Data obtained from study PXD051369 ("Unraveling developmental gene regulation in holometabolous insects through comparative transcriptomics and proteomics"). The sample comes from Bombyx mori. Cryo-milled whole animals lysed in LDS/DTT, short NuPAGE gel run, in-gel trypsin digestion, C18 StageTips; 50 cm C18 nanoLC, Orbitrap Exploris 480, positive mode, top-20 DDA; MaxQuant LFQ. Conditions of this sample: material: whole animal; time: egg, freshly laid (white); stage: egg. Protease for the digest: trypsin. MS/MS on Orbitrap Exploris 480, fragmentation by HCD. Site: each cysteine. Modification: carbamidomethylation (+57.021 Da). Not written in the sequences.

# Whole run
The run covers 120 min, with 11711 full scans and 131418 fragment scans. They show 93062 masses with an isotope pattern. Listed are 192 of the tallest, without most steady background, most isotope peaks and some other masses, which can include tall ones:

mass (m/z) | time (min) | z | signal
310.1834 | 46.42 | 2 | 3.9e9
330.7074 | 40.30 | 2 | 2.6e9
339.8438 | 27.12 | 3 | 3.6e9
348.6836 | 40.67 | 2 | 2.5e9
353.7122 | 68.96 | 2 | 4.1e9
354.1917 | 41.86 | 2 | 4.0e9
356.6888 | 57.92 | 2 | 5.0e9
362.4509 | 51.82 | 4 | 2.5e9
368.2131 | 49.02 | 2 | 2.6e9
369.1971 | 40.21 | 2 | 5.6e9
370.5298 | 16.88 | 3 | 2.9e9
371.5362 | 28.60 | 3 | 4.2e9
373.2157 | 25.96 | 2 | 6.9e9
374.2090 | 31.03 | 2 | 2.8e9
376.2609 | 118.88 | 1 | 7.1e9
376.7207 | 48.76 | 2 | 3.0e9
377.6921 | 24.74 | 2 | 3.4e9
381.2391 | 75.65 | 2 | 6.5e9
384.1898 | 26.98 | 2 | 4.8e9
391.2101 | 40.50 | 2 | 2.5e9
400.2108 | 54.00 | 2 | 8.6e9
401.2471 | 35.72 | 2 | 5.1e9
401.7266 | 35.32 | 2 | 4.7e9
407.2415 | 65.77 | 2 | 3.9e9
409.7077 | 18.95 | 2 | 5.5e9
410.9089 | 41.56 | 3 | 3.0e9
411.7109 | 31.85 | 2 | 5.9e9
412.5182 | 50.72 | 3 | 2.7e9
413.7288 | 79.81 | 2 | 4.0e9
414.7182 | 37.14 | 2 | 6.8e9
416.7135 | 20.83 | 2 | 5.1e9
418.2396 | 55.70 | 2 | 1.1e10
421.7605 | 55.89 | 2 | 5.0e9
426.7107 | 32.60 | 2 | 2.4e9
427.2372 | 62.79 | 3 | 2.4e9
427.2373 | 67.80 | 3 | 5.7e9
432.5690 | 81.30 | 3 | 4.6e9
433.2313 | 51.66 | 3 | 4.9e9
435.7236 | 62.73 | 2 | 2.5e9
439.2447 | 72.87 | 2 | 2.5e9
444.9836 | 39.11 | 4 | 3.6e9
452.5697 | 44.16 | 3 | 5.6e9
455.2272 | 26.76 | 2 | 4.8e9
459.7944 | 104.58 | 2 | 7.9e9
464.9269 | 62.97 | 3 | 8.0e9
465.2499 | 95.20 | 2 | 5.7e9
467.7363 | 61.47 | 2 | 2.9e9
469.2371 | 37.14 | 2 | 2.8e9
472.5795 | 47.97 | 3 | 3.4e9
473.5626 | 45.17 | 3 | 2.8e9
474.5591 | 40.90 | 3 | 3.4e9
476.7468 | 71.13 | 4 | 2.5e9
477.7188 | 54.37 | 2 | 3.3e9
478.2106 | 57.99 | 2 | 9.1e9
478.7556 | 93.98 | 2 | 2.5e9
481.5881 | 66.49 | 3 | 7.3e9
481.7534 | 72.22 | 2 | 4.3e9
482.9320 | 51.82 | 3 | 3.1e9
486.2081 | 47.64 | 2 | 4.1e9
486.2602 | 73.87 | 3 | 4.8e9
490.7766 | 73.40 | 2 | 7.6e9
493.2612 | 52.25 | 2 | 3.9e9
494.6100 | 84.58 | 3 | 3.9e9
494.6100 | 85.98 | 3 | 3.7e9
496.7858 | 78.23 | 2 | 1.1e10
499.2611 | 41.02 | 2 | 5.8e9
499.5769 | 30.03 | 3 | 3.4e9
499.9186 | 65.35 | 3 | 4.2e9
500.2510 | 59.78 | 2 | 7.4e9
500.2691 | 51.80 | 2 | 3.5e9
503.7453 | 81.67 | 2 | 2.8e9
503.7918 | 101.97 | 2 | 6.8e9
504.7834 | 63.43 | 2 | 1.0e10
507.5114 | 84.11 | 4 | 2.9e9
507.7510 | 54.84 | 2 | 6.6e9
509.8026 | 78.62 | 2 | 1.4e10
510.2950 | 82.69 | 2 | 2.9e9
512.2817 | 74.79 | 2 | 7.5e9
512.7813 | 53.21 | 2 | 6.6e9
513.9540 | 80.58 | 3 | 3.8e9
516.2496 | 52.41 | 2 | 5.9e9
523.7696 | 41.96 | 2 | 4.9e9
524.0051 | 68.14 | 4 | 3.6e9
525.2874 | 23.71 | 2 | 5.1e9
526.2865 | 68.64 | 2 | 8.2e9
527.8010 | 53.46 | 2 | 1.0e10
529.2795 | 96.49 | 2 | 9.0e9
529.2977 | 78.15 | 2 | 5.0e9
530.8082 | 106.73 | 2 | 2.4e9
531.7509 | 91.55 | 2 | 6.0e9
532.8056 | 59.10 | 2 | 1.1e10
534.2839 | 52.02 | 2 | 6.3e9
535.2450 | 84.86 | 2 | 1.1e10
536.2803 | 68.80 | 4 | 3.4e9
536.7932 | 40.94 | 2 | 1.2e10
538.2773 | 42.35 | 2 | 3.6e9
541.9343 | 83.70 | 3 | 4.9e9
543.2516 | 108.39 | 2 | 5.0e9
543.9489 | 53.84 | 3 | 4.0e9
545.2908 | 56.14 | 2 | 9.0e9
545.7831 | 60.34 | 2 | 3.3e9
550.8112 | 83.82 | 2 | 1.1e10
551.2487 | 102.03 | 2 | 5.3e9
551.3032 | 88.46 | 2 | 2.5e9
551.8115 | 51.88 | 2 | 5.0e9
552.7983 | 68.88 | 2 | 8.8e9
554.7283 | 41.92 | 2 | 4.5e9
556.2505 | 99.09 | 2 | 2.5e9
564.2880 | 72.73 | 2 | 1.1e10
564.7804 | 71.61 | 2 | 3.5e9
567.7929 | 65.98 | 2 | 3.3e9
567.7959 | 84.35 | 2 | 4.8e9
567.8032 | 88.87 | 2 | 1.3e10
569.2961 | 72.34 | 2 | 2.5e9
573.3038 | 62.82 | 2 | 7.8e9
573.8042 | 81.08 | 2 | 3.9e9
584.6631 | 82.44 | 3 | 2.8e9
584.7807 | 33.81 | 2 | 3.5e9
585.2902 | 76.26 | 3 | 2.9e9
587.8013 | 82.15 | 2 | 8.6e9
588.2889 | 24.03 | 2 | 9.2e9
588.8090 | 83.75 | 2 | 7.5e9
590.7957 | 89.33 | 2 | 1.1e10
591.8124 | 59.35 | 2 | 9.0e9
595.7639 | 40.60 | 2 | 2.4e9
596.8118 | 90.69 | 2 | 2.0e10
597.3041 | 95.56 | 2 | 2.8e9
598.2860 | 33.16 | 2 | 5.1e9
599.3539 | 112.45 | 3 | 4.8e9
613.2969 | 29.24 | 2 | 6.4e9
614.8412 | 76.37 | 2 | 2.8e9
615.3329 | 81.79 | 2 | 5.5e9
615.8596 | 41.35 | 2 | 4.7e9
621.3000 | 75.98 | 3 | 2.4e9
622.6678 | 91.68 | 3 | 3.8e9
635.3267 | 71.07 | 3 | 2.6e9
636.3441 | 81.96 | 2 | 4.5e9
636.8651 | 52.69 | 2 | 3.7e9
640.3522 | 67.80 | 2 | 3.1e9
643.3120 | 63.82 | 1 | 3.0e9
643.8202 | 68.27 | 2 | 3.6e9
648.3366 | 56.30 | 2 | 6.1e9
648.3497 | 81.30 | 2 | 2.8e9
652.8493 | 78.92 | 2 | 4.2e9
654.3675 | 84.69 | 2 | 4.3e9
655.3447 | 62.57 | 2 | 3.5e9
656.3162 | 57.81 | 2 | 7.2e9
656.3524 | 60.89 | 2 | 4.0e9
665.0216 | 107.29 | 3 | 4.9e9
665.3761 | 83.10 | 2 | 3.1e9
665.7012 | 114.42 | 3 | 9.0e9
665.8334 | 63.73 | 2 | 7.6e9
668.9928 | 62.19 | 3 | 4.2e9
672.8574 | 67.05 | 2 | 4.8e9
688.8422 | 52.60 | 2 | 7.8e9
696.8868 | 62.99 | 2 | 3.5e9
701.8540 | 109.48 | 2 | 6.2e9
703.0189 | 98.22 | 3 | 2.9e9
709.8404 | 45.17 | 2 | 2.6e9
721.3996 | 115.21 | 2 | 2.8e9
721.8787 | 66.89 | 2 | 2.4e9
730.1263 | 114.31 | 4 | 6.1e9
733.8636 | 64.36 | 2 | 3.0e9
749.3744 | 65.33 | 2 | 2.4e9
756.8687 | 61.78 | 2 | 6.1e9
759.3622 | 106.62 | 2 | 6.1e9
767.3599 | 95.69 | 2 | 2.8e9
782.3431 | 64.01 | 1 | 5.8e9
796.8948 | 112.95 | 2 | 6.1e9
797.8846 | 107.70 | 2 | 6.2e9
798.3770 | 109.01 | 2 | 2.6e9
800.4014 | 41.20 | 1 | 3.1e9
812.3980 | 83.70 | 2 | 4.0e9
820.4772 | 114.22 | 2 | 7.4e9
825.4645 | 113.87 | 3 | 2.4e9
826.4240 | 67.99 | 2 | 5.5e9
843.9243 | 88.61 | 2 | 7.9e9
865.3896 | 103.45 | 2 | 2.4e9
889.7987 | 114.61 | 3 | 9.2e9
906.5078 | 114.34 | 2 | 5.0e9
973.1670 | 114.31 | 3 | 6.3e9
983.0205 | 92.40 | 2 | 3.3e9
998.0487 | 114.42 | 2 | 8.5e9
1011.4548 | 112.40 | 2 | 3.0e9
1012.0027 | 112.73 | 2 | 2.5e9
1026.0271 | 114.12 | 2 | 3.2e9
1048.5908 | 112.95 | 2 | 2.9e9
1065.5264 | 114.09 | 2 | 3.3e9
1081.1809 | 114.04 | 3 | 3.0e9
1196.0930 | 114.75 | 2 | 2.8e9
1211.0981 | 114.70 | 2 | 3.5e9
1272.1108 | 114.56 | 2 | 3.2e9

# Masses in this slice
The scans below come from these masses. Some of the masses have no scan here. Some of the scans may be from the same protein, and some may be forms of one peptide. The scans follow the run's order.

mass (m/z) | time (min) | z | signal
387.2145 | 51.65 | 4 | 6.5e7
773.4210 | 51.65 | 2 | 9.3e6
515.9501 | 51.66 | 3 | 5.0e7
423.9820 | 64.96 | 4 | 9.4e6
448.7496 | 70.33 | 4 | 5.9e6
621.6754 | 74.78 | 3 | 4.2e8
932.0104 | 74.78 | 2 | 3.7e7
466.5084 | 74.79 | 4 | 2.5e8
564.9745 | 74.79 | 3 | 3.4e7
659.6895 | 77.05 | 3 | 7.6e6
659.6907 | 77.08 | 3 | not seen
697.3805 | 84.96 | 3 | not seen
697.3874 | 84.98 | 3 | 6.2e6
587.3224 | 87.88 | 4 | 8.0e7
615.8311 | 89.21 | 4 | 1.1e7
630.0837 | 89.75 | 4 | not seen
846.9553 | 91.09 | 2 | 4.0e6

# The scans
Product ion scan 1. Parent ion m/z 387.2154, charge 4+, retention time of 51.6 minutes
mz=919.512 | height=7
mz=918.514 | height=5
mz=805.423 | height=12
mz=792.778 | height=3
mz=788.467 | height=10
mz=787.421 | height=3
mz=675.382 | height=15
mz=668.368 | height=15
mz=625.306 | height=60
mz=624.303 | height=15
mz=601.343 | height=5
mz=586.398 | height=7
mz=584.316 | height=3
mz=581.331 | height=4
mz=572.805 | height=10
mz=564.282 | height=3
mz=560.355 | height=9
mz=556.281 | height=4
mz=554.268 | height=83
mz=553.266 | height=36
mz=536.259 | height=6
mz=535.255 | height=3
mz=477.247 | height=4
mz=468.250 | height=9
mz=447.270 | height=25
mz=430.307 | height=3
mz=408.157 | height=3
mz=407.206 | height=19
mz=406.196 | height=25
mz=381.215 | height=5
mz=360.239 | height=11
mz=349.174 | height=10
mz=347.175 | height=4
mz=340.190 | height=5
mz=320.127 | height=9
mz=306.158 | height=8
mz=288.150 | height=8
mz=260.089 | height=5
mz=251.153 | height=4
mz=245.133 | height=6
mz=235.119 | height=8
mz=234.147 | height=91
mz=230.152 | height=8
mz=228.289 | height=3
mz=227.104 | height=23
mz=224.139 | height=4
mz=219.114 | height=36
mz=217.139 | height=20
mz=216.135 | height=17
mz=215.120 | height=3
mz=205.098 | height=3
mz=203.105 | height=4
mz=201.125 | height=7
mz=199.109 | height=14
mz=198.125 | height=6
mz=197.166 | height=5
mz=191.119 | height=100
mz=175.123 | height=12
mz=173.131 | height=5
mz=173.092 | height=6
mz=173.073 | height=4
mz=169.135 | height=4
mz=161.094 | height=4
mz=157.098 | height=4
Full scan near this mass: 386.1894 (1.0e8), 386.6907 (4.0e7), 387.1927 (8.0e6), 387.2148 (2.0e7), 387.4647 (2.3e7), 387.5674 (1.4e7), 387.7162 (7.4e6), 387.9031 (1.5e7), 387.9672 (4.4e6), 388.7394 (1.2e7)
Top hit: ATTKPEIHSLSFSK
Conf.: very high, 99%
Annotated peaks: 173.092 = b2 | 216.135 = y2-H2O | 234.147 = y2 | 306.158 = b6-NH3 2+ | 340.190 = internal PEI | 381.215 = y3 | 468.250 = y4 | 477.247 = internal PEIH | 564.282 = y10-NH3 2+ | 572.805 = y10 2+ | 581.331 = y5 | 668.368 = y6 | 787.421 = y7-H2O | 805.423 = y7 | 918.514 = y8

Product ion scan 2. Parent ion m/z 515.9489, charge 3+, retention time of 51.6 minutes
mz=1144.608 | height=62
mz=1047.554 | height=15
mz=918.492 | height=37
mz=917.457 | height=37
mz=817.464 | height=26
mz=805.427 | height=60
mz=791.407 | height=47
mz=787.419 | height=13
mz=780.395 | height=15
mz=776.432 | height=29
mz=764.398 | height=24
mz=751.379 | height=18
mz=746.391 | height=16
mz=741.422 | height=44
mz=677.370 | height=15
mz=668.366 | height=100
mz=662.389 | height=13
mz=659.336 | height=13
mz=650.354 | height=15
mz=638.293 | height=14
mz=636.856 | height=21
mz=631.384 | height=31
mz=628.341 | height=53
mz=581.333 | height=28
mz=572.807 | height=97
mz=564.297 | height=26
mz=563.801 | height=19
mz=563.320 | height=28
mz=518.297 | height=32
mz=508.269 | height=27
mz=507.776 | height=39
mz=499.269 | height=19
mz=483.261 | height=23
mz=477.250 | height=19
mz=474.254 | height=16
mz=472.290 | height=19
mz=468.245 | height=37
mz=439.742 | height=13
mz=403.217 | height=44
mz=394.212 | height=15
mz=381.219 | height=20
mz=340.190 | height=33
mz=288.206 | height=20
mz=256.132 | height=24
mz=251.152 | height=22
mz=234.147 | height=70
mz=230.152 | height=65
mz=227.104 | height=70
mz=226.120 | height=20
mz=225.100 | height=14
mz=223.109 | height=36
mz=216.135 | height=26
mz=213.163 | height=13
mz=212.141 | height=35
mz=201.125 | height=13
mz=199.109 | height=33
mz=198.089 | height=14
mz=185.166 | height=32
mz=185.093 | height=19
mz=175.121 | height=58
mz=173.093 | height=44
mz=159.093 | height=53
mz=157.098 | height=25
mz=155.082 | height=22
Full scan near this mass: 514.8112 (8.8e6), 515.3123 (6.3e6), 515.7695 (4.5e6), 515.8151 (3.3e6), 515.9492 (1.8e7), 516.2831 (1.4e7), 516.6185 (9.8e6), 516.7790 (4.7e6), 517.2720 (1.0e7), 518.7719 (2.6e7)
The same neutral mass as scan 1, in a different charge state and at about the same time. Shared peaks include that scan's b2, y2, y3, y4, y5, y6, y7 and y10 2+.
Top hit: ATTKPEIHSLSFSK
Conf.: very high, 99%
Annotated peaks: 155.082 = b2-H2O | 173.093 = b2 | 199.109 = internal PE-CO | 201.125 = internal SL | 212.141 = internal TK-H2O | 216.135 = y2-H2O | 225.100 = internal HS | 227.104 = internal PE | 230.152 = internal TK | 234.147 = y2 | 251.152 = internal IH | 256.132 = b3-H2O | 340.190 = internal PEI | 381.219 = y3 | 394.212 = y7-H2O 2+ | 403.217 = y7 2+ | 439.742 = b8 2+ | 468.245 = y4 | 474.254 = b9-H2O 2+ | 477.250 = internal PEIH | 483.261 = b9 2+ | 563.320 = y5-H2O | 563.801 = y10-H2O 2+ | 564.297 = y10-H2O 2+ 13C | 572.807 = y10 2+ | 581.333 = y5 | 628.341 = b6 | 636.856 = y11 2+ | 650.354 = y6-H2O | 668.366 = y6 | 677.370 = internal PEIHSL | 741.422 = b7 | 787.419 = y7-H2O | 805.427 = y7 | 1047.554 = y9 | 1144.608 = y10

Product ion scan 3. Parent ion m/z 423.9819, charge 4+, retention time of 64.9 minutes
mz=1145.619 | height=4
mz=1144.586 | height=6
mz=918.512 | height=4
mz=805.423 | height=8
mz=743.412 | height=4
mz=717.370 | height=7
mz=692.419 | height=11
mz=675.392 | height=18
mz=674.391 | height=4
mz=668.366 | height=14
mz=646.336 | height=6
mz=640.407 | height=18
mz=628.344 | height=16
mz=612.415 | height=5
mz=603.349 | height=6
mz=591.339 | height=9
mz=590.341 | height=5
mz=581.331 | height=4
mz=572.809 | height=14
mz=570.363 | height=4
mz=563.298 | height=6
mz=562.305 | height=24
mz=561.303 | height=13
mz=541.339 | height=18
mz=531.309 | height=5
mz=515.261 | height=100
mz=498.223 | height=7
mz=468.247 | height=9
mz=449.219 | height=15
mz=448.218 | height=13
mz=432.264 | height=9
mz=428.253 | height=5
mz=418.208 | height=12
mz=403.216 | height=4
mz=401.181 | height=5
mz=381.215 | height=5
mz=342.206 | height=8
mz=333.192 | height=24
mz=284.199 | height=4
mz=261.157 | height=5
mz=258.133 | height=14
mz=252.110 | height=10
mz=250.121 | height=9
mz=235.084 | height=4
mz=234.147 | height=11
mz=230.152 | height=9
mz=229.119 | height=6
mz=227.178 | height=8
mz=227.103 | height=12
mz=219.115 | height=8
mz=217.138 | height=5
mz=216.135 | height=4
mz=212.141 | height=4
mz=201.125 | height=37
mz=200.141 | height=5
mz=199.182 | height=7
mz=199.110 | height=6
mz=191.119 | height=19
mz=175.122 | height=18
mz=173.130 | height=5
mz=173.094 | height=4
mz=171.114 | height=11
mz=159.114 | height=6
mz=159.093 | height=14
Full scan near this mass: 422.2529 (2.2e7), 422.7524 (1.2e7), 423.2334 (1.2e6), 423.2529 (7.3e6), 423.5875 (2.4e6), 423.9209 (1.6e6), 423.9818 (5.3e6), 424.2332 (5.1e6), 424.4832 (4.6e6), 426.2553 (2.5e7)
Against scan 1, the neutral mass is about 147.07 Da heavier. The peaks in common include that scan's y2, y3, y4, y5, y6, y7, y8 and y10 2+.
Top hit: FATTKPEIHSLSFSK
Conf.: very high, 99%
Annotated peaks: 191.119 = a2 | 216.135 = y2-H2O | 219.115 = b2 | 234.147 = y2 | 381.215 = y3 | 403.216 = y7 2+ | 468.247 = y4 | 572.809 = y10 2+ | 581.331 = y5 | 628.344 = b6-H2O | 668.366 = y6 | 805.423 = y7 | 918.512 = y8 | 1144.586 = y10

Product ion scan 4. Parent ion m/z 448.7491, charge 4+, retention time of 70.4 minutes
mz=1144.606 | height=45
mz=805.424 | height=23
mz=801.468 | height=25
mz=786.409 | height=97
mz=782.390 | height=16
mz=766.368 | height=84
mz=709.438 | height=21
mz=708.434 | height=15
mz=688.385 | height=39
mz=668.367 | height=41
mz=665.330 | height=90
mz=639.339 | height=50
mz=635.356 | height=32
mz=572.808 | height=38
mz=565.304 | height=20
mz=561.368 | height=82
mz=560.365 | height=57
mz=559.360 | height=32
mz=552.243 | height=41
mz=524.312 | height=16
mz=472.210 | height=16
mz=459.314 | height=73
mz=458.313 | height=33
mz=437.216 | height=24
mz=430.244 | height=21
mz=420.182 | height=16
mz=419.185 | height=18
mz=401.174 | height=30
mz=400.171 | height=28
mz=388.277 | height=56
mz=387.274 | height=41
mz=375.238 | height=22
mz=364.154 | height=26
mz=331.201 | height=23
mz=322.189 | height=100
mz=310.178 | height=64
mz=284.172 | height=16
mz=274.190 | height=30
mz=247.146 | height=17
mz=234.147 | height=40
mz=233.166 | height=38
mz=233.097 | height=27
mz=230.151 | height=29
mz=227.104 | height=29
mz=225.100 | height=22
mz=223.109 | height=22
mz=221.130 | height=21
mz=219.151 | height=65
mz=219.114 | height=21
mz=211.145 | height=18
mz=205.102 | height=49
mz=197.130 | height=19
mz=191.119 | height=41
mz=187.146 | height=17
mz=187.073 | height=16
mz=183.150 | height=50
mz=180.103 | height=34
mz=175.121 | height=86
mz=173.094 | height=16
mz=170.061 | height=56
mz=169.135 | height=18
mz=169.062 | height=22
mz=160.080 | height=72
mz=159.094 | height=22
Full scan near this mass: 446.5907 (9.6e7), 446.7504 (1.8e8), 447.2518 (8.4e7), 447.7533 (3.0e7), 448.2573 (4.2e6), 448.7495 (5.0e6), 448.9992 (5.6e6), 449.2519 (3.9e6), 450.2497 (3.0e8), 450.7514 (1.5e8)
Compared with scan 3, this peptide measures about 99.07 Da heavier. The peaks in common include that scan's y2, y6, y7, y10 and y10 2+.
Top hit: VFATTKPEIHSLSFSK
Conf.: high, 85%
Next best: anything else [very low, 15%]
Annotated peaks: 219.151 = a2 | 234.147 = y2 | 247.146 = b2 | 572.808 = y10 2+ | 668.367 = y6 | 805.424 = y7 | 1144.606 = y10

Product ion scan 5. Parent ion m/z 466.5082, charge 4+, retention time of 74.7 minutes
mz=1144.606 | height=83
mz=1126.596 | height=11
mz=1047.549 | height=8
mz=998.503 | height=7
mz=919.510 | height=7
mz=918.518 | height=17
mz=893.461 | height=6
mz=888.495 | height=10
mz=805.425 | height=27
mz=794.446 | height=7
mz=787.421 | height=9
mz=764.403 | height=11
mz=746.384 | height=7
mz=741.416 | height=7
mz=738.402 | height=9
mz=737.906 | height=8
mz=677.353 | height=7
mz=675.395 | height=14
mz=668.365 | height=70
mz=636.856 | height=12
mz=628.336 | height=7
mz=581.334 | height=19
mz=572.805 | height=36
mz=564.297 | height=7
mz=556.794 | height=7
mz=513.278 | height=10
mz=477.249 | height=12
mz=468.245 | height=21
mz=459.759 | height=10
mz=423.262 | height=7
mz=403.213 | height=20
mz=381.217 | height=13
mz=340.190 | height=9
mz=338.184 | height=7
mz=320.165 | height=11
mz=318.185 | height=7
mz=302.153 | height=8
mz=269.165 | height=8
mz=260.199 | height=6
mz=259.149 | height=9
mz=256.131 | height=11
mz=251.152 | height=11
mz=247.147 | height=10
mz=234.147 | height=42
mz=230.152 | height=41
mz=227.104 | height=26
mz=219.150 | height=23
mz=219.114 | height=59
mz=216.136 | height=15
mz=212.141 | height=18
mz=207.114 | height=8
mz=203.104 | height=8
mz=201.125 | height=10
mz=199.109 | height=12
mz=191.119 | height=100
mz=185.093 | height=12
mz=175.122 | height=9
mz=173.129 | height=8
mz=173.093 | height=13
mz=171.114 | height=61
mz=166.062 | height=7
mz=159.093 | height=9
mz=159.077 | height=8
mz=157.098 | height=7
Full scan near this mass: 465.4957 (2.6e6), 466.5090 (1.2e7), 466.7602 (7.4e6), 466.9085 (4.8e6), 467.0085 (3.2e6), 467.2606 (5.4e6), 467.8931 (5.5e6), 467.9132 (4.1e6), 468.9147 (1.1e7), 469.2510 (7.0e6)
Compared with scan 4, this peptide measures about 71.04 Da heavier. Recurring here: that scan's y2, y6, y7, y10 and y10 2+. Moved by the same mass: that scan's b2 to 318.185 (b3 here).
Top hit: AVFATTKPEIHSLSFSK
Conf.: very high, 99%
Annotated peaks: 171.114 = b2 | 173.093 = internal AT | 173.129 = internal SL-CO | 185.093 = internal TT-H2O | 191.119 = internal FA-CO | 199.109 = internal PE-CO | 201.125 = internal SL | 203.104 = internal TT | 212.141 = internal TK-H2O | 216.136 = y2-H2O | 219.114 = internal FA | 219.150 = internal VF-CO | 227.104 = internal PE | 230.152 = internal TK | 234.147 = y2 | 247.147 = internal VF | 251.152 = internal IH | 302.153 = internal FAT-H2O | 318.185 = b3 | 320.165 = internal FAT | 338.184 = internal IHS | 340.190 = internal PEI | 381.217 = y3 | 403.213 = y7 2+ | 459.759 = y8 2+ | 468.245 = y4 | 477.249 = internal PEIH | 564.297 = y5-NH3 | 572.805 = y10 2+ | 581.334 = y5 | 628.336 = y11-NH3 2+ | 636.856 = y11 2+ | 668.365 = y6 | 737.906 = y13 2+ | 738.402 = y13 2+ 13C | 787.421 = y7-H2O | 805.425 = y7 | 918.518 = y8 | 1047.549 = y9 | 1126.596 = y10-H2O | 1144.606 = y10

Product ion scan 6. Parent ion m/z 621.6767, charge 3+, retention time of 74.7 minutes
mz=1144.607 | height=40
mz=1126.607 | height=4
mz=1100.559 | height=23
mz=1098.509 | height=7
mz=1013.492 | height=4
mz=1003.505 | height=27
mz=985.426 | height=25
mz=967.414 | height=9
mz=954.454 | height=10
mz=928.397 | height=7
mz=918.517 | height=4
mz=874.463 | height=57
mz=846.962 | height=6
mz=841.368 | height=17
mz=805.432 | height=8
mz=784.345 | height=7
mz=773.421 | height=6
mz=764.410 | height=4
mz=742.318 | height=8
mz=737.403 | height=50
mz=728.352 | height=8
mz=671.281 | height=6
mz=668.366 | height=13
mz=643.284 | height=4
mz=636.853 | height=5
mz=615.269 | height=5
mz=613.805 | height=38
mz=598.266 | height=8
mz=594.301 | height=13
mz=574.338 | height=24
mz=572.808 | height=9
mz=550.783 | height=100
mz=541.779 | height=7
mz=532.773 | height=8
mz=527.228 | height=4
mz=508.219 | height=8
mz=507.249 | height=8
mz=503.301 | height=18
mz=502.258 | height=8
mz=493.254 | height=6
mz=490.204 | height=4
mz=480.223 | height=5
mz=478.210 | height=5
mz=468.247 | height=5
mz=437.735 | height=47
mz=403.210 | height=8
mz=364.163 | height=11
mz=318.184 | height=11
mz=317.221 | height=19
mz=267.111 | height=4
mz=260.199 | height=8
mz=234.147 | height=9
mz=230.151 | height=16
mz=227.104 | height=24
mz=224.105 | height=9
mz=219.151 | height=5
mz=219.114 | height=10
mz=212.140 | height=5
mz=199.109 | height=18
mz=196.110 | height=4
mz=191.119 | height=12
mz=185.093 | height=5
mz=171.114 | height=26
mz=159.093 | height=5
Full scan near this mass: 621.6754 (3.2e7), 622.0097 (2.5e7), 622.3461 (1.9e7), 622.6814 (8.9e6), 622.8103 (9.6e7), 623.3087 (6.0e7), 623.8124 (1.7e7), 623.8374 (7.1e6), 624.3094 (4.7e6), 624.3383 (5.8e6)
The same neutral mass as scan 5, in a different charge state and at about the same time. Shared peaks include scan 5's y4, y6, y7, y7 2+, y8, y10, y10 2+ and y11 2+.
Top hit: AVFATTKPEIHSLSFSK
Conf.: very high, 99%
Annotated peaks: 171.114 = b2 | 234.147 = y2 | 318.184 = b3 | 403.210 = y7 2+ | 468.247 = y4 | 572.808 = y10 2+ | 636.853 = y11 2+ | 668.366 = y6 | 764.410 = y14-H2O 2+ | 773.421 = y14 2+ | 805.432 = y7 | 846.962 = y15 2+ | 918.517 = y8 | 1126.607 = y10-H2O | 1144.607 = y10

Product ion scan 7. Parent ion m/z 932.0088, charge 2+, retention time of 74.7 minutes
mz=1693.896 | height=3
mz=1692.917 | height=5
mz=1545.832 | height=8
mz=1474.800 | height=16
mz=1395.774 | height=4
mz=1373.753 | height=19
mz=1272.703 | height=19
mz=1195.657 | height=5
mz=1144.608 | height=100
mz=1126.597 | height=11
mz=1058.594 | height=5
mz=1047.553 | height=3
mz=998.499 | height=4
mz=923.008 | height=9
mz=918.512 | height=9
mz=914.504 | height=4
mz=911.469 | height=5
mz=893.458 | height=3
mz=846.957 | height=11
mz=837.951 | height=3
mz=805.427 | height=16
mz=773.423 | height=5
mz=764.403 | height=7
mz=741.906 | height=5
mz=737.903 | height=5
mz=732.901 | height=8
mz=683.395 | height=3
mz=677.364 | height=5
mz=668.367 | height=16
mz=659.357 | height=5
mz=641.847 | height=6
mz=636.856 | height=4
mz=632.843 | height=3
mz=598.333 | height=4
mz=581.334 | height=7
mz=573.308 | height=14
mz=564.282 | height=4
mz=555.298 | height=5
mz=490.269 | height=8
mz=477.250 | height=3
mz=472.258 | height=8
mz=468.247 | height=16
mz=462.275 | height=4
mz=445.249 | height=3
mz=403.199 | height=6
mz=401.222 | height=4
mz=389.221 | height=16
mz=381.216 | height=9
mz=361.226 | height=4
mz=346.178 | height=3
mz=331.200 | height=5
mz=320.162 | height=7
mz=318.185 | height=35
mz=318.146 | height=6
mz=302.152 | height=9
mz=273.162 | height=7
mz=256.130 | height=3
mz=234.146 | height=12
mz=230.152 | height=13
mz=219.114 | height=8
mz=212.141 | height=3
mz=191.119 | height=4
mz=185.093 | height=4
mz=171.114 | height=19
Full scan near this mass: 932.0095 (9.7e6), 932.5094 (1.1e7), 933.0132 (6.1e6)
The same neutral mass as scan 5, at another charge and at about the same time. Recurring here: that scan's y5, y6, y7, y8, y9, y10, y11 2+ and y13 2+.
Top hit: AVFATTKPEIHSLSFSK
Conf.: very high, 99%
Annotated peaks: 171.114 = b2 | 191.119 = internal FA-CO | 212.141 = internal TK-H2O | 219.114 = internal FA | 230.152 = internal TK | 234.146 = y2 | 302.152 = internal FAT-H2O | 318.185 = b3 | 320.162 = internal FAT | 331.200 = internal TTK | 361.226 = a4 | 381.216 = y3 | 389.221 = b4 | 462.275 = a5 | 468.247 = y4 | 472.258 = b5-H2O | 477.250 = internal PEIH | 490.269 = b5 | 564.282 = internal PEIHS | 573.308 = b6-H2O | 581.334 = y5 | 598.333 = b11 2+ | 632.843 = b12-H2O 2+ | 636.856 = y11 2+ | 641.847 = b12 2+ | 668.367 = y6 | 677.364 = internal PEIHSL | 732.901 = b14-H2O 2+ | 737.903 = y13 2+ | 741.906 = b14 2+ | 773.423 = y14 2+ | 805.427 = y7 | 837.951 = y15-H2O 2+ | 846.957 = y15 2+ | 918.512 = y8 | 923.008 = precursor-H2O 2+ | 1047.553 = y9 | 1058.594 = b10 | 1126.597 = y10-H2O | 1144.608 = y10 | 1195.657 = b11 | 1272.703 = y11 | 1373.753 = y12 | 1395.774 = b13 | 1474.800 = y13 | 1545.832 = y14 | 1692.917 = y15

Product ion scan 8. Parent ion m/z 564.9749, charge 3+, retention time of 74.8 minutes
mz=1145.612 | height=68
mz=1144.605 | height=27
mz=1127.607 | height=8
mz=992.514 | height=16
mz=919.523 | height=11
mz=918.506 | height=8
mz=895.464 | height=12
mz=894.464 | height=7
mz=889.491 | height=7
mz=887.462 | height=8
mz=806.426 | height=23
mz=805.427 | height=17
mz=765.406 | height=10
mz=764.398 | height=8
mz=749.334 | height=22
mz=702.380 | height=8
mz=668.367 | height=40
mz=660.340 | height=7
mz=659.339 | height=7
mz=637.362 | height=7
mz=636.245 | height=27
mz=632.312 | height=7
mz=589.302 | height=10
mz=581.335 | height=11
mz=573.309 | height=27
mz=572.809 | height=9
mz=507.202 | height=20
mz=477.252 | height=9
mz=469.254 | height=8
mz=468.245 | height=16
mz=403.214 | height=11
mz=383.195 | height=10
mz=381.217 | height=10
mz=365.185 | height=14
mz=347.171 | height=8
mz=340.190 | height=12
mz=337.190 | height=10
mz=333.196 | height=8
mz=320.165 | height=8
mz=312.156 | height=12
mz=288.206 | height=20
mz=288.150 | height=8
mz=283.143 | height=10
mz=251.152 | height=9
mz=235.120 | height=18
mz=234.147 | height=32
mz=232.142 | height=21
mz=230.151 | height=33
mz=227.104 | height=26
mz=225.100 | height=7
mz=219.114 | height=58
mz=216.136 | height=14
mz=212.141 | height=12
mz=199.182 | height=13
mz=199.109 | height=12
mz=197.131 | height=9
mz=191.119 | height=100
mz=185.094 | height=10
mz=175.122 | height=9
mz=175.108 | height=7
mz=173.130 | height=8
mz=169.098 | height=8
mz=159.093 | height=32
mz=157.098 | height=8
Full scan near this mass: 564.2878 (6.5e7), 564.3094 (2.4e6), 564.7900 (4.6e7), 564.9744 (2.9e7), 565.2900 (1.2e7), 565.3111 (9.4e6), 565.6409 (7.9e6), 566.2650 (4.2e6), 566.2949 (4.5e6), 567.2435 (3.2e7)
The same neutral mass as scan 3, at another charge, but 10 min later. Shared peaks include scan 3's y4, y5, y6, y7, y7 2+, y8, y10 and y10 2+.
Top hit: FATTKPEIHSLSFSK
Conf.: very high, 99%
Annotated peaks: 191.119 = a2 | 216.136 = y2-H2O | 219.114 = b2 | 234.147 = y2 | 320.165 = b3 | 340.190 = internal PEI | 381.217 = y3 | 403.214 = y7 2+ | 468.245 = y4 | 477.252 = internal PEIH | 572.809 = y10 2+ | 581.335 = y5 | 668.367 = y6 | 805.427 = y7 | 918.506 = y8 | 1144.605 = y10

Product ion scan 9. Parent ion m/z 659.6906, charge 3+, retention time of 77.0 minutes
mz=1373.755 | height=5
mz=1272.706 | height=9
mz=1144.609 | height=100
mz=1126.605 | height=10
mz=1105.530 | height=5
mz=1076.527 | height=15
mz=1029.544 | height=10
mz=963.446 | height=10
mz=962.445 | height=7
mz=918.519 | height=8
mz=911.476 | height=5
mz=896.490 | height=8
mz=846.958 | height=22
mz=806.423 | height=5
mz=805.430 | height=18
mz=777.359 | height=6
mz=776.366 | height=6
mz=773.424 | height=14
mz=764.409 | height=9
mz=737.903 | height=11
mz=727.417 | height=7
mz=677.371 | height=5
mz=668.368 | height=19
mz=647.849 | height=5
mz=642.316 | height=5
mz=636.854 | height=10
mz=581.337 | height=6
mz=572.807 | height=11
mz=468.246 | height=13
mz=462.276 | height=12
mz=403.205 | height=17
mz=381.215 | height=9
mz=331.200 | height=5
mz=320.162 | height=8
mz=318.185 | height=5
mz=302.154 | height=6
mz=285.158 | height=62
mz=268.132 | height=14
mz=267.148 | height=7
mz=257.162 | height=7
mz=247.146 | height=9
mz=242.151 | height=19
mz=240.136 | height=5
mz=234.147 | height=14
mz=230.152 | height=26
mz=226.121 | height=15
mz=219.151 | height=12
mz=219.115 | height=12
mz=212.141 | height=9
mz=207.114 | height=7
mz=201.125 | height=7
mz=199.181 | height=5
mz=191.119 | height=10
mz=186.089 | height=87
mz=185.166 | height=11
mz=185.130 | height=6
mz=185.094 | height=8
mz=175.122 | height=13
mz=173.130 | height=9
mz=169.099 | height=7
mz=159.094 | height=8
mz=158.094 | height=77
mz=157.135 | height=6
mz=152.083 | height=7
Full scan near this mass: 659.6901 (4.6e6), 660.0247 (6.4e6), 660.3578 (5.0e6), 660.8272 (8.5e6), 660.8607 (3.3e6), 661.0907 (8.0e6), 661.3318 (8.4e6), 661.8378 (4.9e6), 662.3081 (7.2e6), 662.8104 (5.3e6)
Relative to scan 6, this peptide measures about 114.04 Da heavier. Shared peaks include scan 6's y6, y7, y8, y10, y10 2+, y11 2+, y14 2+ and y15 2+. Shifted by that mass: scan 6's b2 to 285.158 (b3 here).
Top hit: NAVFATTKPEIHSLSFSK
Conf.: very high, 99%
Annotated peaks: 158.094 = a2 | 173.130 = internal SL-CO | 186.089 = b2 | 191.119 = internal FA-CO | 201.125 = internal SL | 212.141 = internal TK-H2O | 219.115 = internal FA | 219.151 = internal VF-CO | 230.152 = internal TK | 234.147 = y2 | 247.146 = internal VF | 257.162 = a3 | 267.148 = b3-H2O | 268.132 = b3-NH3 | 285.158 = b3 | 302.154 = internal FAT-H2O | 318.185 = internal AVF | 320.162 = internal FAT | 331.200 = internal TTK | 381.215 = y3 | 468.246 = y4 | 572.807 = y10 2+ | 581.337 = y5 | 636.854 = y11 2+ | 668.368 = y6 | 677.371 = internal PEIHSL | 737.903 = y13 2+ | 764.409 = y14-H2O 2+ | 773.424 = y14 2+ | 805.430 = y7 | 846.958 = y15 2+ | 896.490 = y16 2+ | 918.519 = y8 | 1029.544 = y9-H2O | 1126.605 = y10-H2O | 1144.609 = y10 | 1272.706 = y11 | 1373.755 = y12

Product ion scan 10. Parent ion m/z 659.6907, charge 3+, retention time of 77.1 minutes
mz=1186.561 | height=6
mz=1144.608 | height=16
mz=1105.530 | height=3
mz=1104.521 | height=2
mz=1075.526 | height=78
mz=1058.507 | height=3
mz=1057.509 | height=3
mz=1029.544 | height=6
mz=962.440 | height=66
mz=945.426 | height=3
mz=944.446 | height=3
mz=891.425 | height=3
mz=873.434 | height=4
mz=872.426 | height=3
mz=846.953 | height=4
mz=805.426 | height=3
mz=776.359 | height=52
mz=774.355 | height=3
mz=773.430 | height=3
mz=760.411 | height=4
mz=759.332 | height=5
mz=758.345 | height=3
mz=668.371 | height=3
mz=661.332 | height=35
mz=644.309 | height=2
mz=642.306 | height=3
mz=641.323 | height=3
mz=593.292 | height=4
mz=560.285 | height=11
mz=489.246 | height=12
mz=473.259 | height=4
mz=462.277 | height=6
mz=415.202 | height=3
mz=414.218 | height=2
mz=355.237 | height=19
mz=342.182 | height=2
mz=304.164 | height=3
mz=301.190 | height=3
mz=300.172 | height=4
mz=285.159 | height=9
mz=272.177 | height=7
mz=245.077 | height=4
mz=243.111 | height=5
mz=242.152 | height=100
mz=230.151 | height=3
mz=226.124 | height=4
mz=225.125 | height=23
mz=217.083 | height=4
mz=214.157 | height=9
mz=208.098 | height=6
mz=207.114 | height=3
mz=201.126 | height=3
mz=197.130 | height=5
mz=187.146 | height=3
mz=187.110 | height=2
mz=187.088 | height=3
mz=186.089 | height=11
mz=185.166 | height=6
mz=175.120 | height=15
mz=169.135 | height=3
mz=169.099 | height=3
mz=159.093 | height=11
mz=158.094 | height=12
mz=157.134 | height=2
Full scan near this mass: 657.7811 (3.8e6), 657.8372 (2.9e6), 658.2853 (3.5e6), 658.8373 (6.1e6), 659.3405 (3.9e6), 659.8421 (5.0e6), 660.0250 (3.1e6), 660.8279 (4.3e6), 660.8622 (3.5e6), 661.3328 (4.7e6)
Same precursor as scan 9 and at about the same time. Recurring here: scan 9's b2, b3, y6, y7, y10, y14 2+ and y15 2+.
Top hit: NAVFATTKPEIHSLSFSK
Conf.: moderate, 80%
Next best: anything else [very low, 20%]
Annotated peaks: 158.094 = a2 | 186.089 = b2 | 285.159 = b3 | 414.218 = b4-H2O | 415.202 = b4-NH3 | 668.371 = y6 | 773.430 = y14 2+ | 805.426 = y7 | 846.953 = y15 2+ | 1029.544 = y9-H2O | 1144.608 = y10

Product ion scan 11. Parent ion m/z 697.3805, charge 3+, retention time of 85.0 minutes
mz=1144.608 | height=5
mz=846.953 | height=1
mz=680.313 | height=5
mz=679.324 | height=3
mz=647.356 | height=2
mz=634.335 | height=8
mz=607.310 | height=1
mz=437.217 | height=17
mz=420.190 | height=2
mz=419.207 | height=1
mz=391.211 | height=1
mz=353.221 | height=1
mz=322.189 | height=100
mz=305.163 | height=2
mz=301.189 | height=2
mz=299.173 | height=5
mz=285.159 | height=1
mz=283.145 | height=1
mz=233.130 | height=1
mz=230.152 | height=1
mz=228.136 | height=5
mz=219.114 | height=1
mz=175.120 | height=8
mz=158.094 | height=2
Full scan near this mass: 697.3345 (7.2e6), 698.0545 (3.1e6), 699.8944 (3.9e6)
Top hit: INAVFATTKPEIHSLSFSK
Conf.: low, 60%
Next best: anything else [low, 40%]
Annotated peaks: 228.136 = b2 | 299.173 = b3 | 846.953 = y15 2+ | 1144.608 = y10

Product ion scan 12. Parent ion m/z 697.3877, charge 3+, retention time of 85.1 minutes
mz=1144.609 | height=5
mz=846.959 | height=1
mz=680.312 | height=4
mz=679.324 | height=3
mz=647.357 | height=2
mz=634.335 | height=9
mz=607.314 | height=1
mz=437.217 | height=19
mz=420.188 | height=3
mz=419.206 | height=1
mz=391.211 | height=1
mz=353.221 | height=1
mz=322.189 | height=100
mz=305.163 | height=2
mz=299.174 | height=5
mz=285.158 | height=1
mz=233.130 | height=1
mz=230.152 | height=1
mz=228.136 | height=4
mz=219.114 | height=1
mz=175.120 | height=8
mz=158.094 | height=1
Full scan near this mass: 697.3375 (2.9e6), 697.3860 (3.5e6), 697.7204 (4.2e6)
Relative to scan 9, this peptide measures about 113.09 Da heavier. Shared peaks include that scan's y10 and y15 2+. Shifted by that mass: scan 9's b2 to 299.174 (b3 here).
Top hit: INAVFATTKPEIHSLSFSK
Conf.: low, 60%
Next best: anything else [low, 40%]
Annotated peaks: 228.136 = b2 | 299.174 = b3 | 846.959 = y15 2+ | 1144.609 = y10

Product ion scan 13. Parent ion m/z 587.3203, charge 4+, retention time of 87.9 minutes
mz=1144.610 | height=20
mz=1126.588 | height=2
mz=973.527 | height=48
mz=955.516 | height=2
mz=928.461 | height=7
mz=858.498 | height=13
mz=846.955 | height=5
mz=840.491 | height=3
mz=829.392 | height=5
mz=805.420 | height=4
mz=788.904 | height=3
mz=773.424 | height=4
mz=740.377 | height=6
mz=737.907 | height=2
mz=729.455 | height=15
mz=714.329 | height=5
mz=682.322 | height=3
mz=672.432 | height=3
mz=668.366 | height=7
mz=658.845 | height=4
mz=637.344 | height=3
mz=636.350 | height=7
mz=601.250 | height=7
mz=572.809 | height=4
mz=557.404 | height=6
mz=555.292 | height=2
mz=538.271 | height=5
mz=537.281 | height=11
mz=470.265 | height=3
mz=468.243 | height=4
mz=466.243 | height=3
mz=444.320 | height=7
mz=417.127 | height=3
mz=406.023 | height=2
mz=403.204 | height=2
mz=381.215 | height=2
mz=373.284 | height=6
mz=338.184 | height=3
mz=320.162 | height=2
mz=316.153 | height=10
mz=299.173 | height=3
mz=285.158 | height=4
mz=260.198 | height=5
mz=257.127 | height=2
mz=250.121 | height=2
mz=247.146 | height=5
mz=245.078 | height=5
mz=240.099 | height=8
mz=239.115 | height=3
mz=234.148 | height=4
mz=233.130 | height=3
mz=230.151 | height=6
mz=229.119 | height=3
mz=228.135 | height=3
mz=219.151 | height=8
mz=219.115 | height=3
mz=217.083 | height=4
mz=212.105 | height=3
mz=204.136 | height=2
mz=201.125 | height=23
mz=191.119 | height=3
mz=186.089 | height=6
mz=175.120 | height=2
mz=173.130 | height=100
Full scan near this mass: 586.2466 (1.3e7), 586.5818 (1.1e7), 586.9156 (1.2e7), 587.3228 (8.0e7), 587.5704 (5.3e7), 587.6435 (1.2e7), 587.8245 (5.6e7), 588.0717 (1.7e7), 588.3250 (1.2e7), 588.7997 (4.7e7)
Relative to scan 9, this peptide measures about 369.20 Da heavier. Shared peaks include that scan's y4, y6, y7, y10, y10 2+, y13 2+, y14 2+ and y15 2+. Shifted by that mass: that scan's b2 to 555.292 (b5 here).
Top hit: QQINAVFATTKPEIHSLSFSK
Conf.: very high, 99%
Annotated peaks: 234.148 = y2 | 239.115 = b2-H2O | 240.099 = b2-NH3 | 257.127 = b2 | 285.158 = internal NAV | 299.173 = internal INA | 320.162 = internal FAT | 338.184 = internal IHS | 381.215 = y3 | 466.243 = b4-H2O | 468.243 = y4 | 537.281 = b5-H2O | 538.271 = b5-NH3 | 555.292 = b5 | 572.809 = y10 2+ | 636.350 = b6-H2O | 637.344 = b6-NH3 | 668.366 = y6 | 737.907 = y13 2+ | 773.424 = y14 2+ | 805.420 = y7 | 846.955 = y15 2+ | 955.516 = b9-H2O | 973.527 = b9 | 1126.588 = y10-H2O | 1144.610 = y10

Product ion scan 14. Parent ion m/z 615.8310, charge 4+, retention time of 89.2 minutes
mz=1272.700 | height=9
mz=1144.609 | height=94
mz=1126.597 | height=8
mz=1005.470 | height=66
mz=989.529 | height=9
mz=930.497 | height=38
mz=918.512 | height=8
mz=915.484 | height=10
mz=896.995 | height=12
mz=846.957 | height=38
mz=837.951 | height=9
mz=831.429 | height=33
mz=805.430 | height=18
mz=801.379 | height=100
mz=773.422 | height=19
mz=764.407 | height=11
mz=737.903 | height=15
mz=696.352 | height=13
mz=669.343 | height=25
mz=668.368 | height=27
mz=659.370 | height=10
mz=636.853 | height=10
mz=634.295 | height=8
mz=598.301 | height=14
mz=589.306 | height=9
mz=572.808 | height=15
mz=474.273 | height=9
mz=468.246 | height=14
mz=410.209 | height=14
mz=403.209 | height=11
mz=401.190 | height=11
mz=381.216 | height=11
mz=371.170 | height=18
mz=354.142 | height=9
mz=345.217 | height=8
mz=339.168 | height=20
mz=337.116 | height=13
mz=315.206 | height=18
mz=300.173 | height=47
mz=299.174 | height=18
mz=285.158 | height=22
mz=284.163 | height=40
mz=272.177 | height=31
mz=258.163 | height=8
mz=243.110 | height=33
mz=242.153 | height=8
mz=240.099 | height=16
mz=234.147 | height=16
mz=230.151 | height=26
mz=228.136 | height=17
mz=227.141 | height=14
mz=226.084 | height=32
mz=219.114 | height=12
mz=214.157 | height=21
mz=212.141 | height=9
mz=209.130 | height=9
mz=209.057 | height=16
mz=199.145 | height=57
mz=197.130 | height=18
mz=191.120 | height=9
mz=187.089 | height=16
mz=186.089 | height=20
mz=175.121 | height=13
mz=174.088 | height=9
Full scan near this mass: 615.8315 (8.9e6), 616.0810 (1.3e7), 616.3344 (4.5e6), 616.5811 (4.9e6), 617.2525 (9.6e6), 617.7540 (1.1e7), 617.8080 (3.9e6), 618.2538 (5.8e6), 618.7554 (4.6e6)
Compared with scan 13, the neutral mass is about 114.04 Da heavier. Recurring here: that scan's y4, y6, y7, y10, y10 2+, y13 2+, y14 2+ and y15 2+. Shifted by that mass: scan 13's b2 to 371.170 (b3 here), b5 to 669.343 (b6 here).
Top hit: NQQINAVFATTKPEIHSLSFSK
Conf.: very high, 99%
Annotated peaks: 226.084 = b2-NH3 | 234.147 = y2 | 243.110 = b2 | 285.158 = internal NAV | 299.174 = internal INA | 354.142 = b3-NH3 | 371.170 = b3 | 381.216 = y3 | 403.209 = y7 2+ | 468.246 = y4 | 572.808 = y10 2+ | 598.301 = b5 | 636.853 = y11 2+ | 668.368 = y6 | 669.343 = b6 | 737.903 = y13 2+ | 764.407 = y14-H2O 2+ | 773.422 = y14 2+ | 805.430 = y7 | 837.951 = y15-H2O 2+ | 846.957 = y15 2+ | 915.484 = b8 | 918.512 = y8 | 1126.597 = y10-H2O | 1144.609 = y10 | 1272.700 = y11

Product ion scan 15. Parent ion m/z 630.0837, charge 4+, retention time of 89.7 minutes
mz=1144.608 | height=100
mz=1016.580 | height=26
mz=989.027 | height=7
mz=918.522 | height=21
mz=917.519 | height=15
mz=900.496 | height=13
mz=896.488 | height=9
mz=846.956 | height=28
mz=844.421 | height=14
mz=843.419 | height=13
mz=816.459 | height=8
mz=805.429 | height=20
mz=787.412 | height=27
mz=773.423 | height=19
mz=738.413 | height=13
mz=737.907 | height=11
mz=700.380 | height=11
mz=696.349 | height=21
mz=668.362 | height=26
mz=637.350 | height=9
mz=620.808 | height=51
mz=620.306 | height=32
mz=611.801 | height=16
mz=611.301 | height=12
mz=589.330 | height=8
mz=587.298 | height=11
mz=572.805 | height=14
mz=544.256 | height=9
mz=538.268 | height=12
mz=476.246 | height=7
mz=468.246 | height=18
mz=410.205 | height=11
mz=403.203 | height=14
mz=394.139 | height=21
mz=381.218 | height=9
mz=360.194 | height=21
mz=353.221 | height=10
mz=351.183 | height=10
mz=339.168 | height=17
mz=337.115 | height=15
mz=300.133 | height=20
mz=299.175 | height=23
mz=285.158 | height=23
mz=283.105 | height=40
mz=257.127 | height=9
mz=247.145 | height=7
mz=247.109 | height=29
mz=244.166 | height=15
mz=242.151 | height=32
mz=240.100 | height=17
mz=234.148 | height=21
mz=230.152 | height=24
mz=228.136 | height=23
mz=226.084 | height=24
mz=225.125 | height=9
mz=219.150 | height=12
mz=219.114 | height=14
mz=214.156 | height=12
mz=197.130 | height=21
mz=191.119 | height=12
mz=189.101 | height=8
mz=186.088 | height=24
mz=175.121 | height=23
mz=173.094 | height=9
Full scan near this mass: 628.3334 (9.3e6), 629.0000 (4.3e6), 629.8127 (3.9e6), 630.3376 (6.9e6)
Compared with scan 14, this peptide measures about 57.01 Da heavier. The peaks in common include that scan's y6, y7, y8, y10, y10 2+, y13 2+, y14 2+ and y15 2+.
Top hit: GNQQINAVFATTKPEIHSLSFSK
Conf.: very high, 99%
Annotated peaks: 234.148 = y2 | 283.105 = b3-NH3 | 285.158 = internal NAV | 299.175 = internal INA | 300.133 = b3 | 381.218 = y3 | 468.246 = y4 | 572.805 = y10 2+ | 668.362 = y6 | 737.907 = y13 2+ | 738.413 = y13 2+ 13C | 773.423 = y14 2+ | 787.412 = y7-H2O | 805.429 = y7 | 846.956 = y15 2+ | 896.488 = y16 2+ | 900.496 = y8-H2O | 918.522 = y8 | 989.027 = y18 2+ | 1144.608 = y10

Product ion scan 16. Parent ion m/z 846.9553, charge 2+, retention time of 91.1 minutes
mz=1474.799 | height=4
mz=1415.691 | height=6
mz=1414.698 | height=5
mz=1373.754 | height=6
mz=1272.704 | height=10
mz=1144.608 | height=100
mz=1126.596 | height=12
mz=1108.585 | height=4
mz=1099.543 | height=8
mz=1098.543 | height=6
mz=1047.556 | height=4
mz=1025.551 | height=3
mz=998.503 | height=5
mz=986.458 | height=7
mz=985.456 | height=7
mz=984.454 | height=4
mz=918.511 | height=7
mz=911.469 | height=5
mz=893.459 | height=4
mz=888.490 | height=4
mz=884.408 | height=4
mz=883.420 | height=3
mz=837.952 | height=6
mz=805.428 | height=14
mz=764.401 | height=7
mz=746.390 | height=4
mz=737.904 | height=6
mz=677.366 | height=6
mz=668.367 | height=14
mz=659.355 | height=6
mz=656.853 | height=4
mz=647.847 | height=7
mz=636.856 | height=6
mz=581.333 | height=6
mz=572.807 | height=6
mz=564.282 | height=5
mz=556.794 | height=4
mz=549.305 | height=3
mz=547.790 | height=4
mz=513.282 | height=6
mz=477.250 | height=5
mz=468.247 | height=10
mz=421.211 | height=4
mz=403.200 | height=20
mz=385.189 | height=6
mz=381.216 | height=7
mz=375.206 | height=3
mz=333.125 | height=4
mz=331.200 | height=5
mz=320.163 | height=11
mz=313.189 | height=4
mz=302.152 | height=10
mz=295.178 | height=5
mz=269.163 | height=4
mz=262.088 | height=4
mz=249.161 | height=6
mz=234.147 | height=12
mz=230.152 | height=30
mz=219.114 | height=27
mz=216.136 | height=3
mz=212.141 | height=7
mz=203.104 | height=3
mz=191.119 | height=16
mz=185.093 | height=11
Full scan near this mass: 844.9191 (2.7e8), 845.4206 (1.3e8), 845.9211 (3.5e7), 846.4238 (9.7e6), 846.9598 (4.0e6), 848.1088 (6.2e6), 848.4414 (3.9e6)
The same neutral mass as scan 3, in a different charge state, but 26 min later. Recurring here: that scan's y3, y4, y5, y6, y7, y8, y10 and y10 2+.
Top hit: FATTKPEIHSLSFSK
Conf.: very high, 99%
Annotated peaks: 185.093 = internal TT-H2O | 191.119 = a2 | 203.104 = internal TT | 212.141 = internal TK-H2O | 216.136 = y2-H2O | 219.114 = b2 | 230.152 = internal TK | 234.147 = y2 | 302.152 = b3-H2O | 313.189 = internal TTK-H2O | 320.163 = b3 | 331.200 = internal TTK | 381.216 = y3 | 403.200 = b4-H2O | 421.211 = b4 | 468.247 = y4 | 477.250 = internal PEIH | 513.282 = b9 2+ | 547.790 = b10-H2O 2+ | 549.305 = b5 | 556.794 = b10 2+ | 564.282 = internal PEIHS | 572.807 = y10 2+ | 581.333 = y5 | 636.856 = y11 2+ | 647.847 = b12-H2O 2+ | 656.853 = b12 2+ | 668.367 = y6 | 677.366 = internal PEIHSL | 737.904 = y13 2+ | 805.428 = y7 | 837.952 = precursor-H2O 2+ | 888.490 = b8 | 918.511 = y8 | 1025.551 = b9 | 1047.556 = y9 | 1126.596 = y10-H2O | 1144.608 = y10 | 1272.704 = y11 | 1373.754 = y12 | 1474.799 = y13

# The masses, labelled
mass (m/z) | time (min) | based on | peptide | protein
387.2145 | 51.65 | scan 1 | ATTKPEIHSLSFSK | VG
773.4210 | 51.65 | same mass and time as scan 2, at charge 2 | ATTKPEIHSLSFSK | VG
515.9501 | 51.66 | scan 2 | ATTKPEIHSLSFSK | VG
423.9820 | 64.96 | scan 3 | FATTKPEIHSLSFSK | VG
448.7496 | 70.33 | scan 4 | VFATTKPEIHSLSFSK | VG
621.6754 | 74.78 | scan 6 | AVFATTKPEIHSLSFSK | VG
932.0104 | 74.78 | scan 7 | AVFATTKPEIHSLSFSK | VG
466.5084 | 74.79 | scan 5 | AVFATTKPEIHSLSFSK | VG
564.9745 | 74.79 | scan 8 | FATTKPEIHSLSFSK | VG
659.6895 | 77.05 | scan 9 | NAVFATTKPEIHSLSFSK | VG
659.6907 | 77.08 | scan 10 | NAVFATTKPEIHSLSFSK (uncertain) | VG, if the peptide is right
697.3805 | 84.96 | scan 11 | INAVFATTKPEIHSLSFSK (uncertain) | VG, if the peptide is right
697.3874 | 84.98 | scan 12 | INAVFATTKPEIHSLSFSK (uncertain) | VG, if the peptide is right
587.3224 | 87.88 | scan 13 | QQINAVFATTKPEIHSLSFSK | VG
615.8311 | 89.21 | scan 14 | NQQINAVFATTKPEIHSLSFSK | VG
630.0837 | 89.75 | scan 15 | GNQQINAVFATTKPEIHSLSFSK | VG
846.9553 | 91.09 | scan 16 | FATTKPEIHSLSFSK | VG

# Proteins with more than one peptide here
- Scans 1, 2, 3, 4, 5, 6, 7, 8, 9, 13, 14, 15 and 16: 8 peptides of Vitellogenin (VG, Q27309). These scans cover residues 1246-1268 of its 1782 residues. Scans 10, 11 and 12 may belong here too.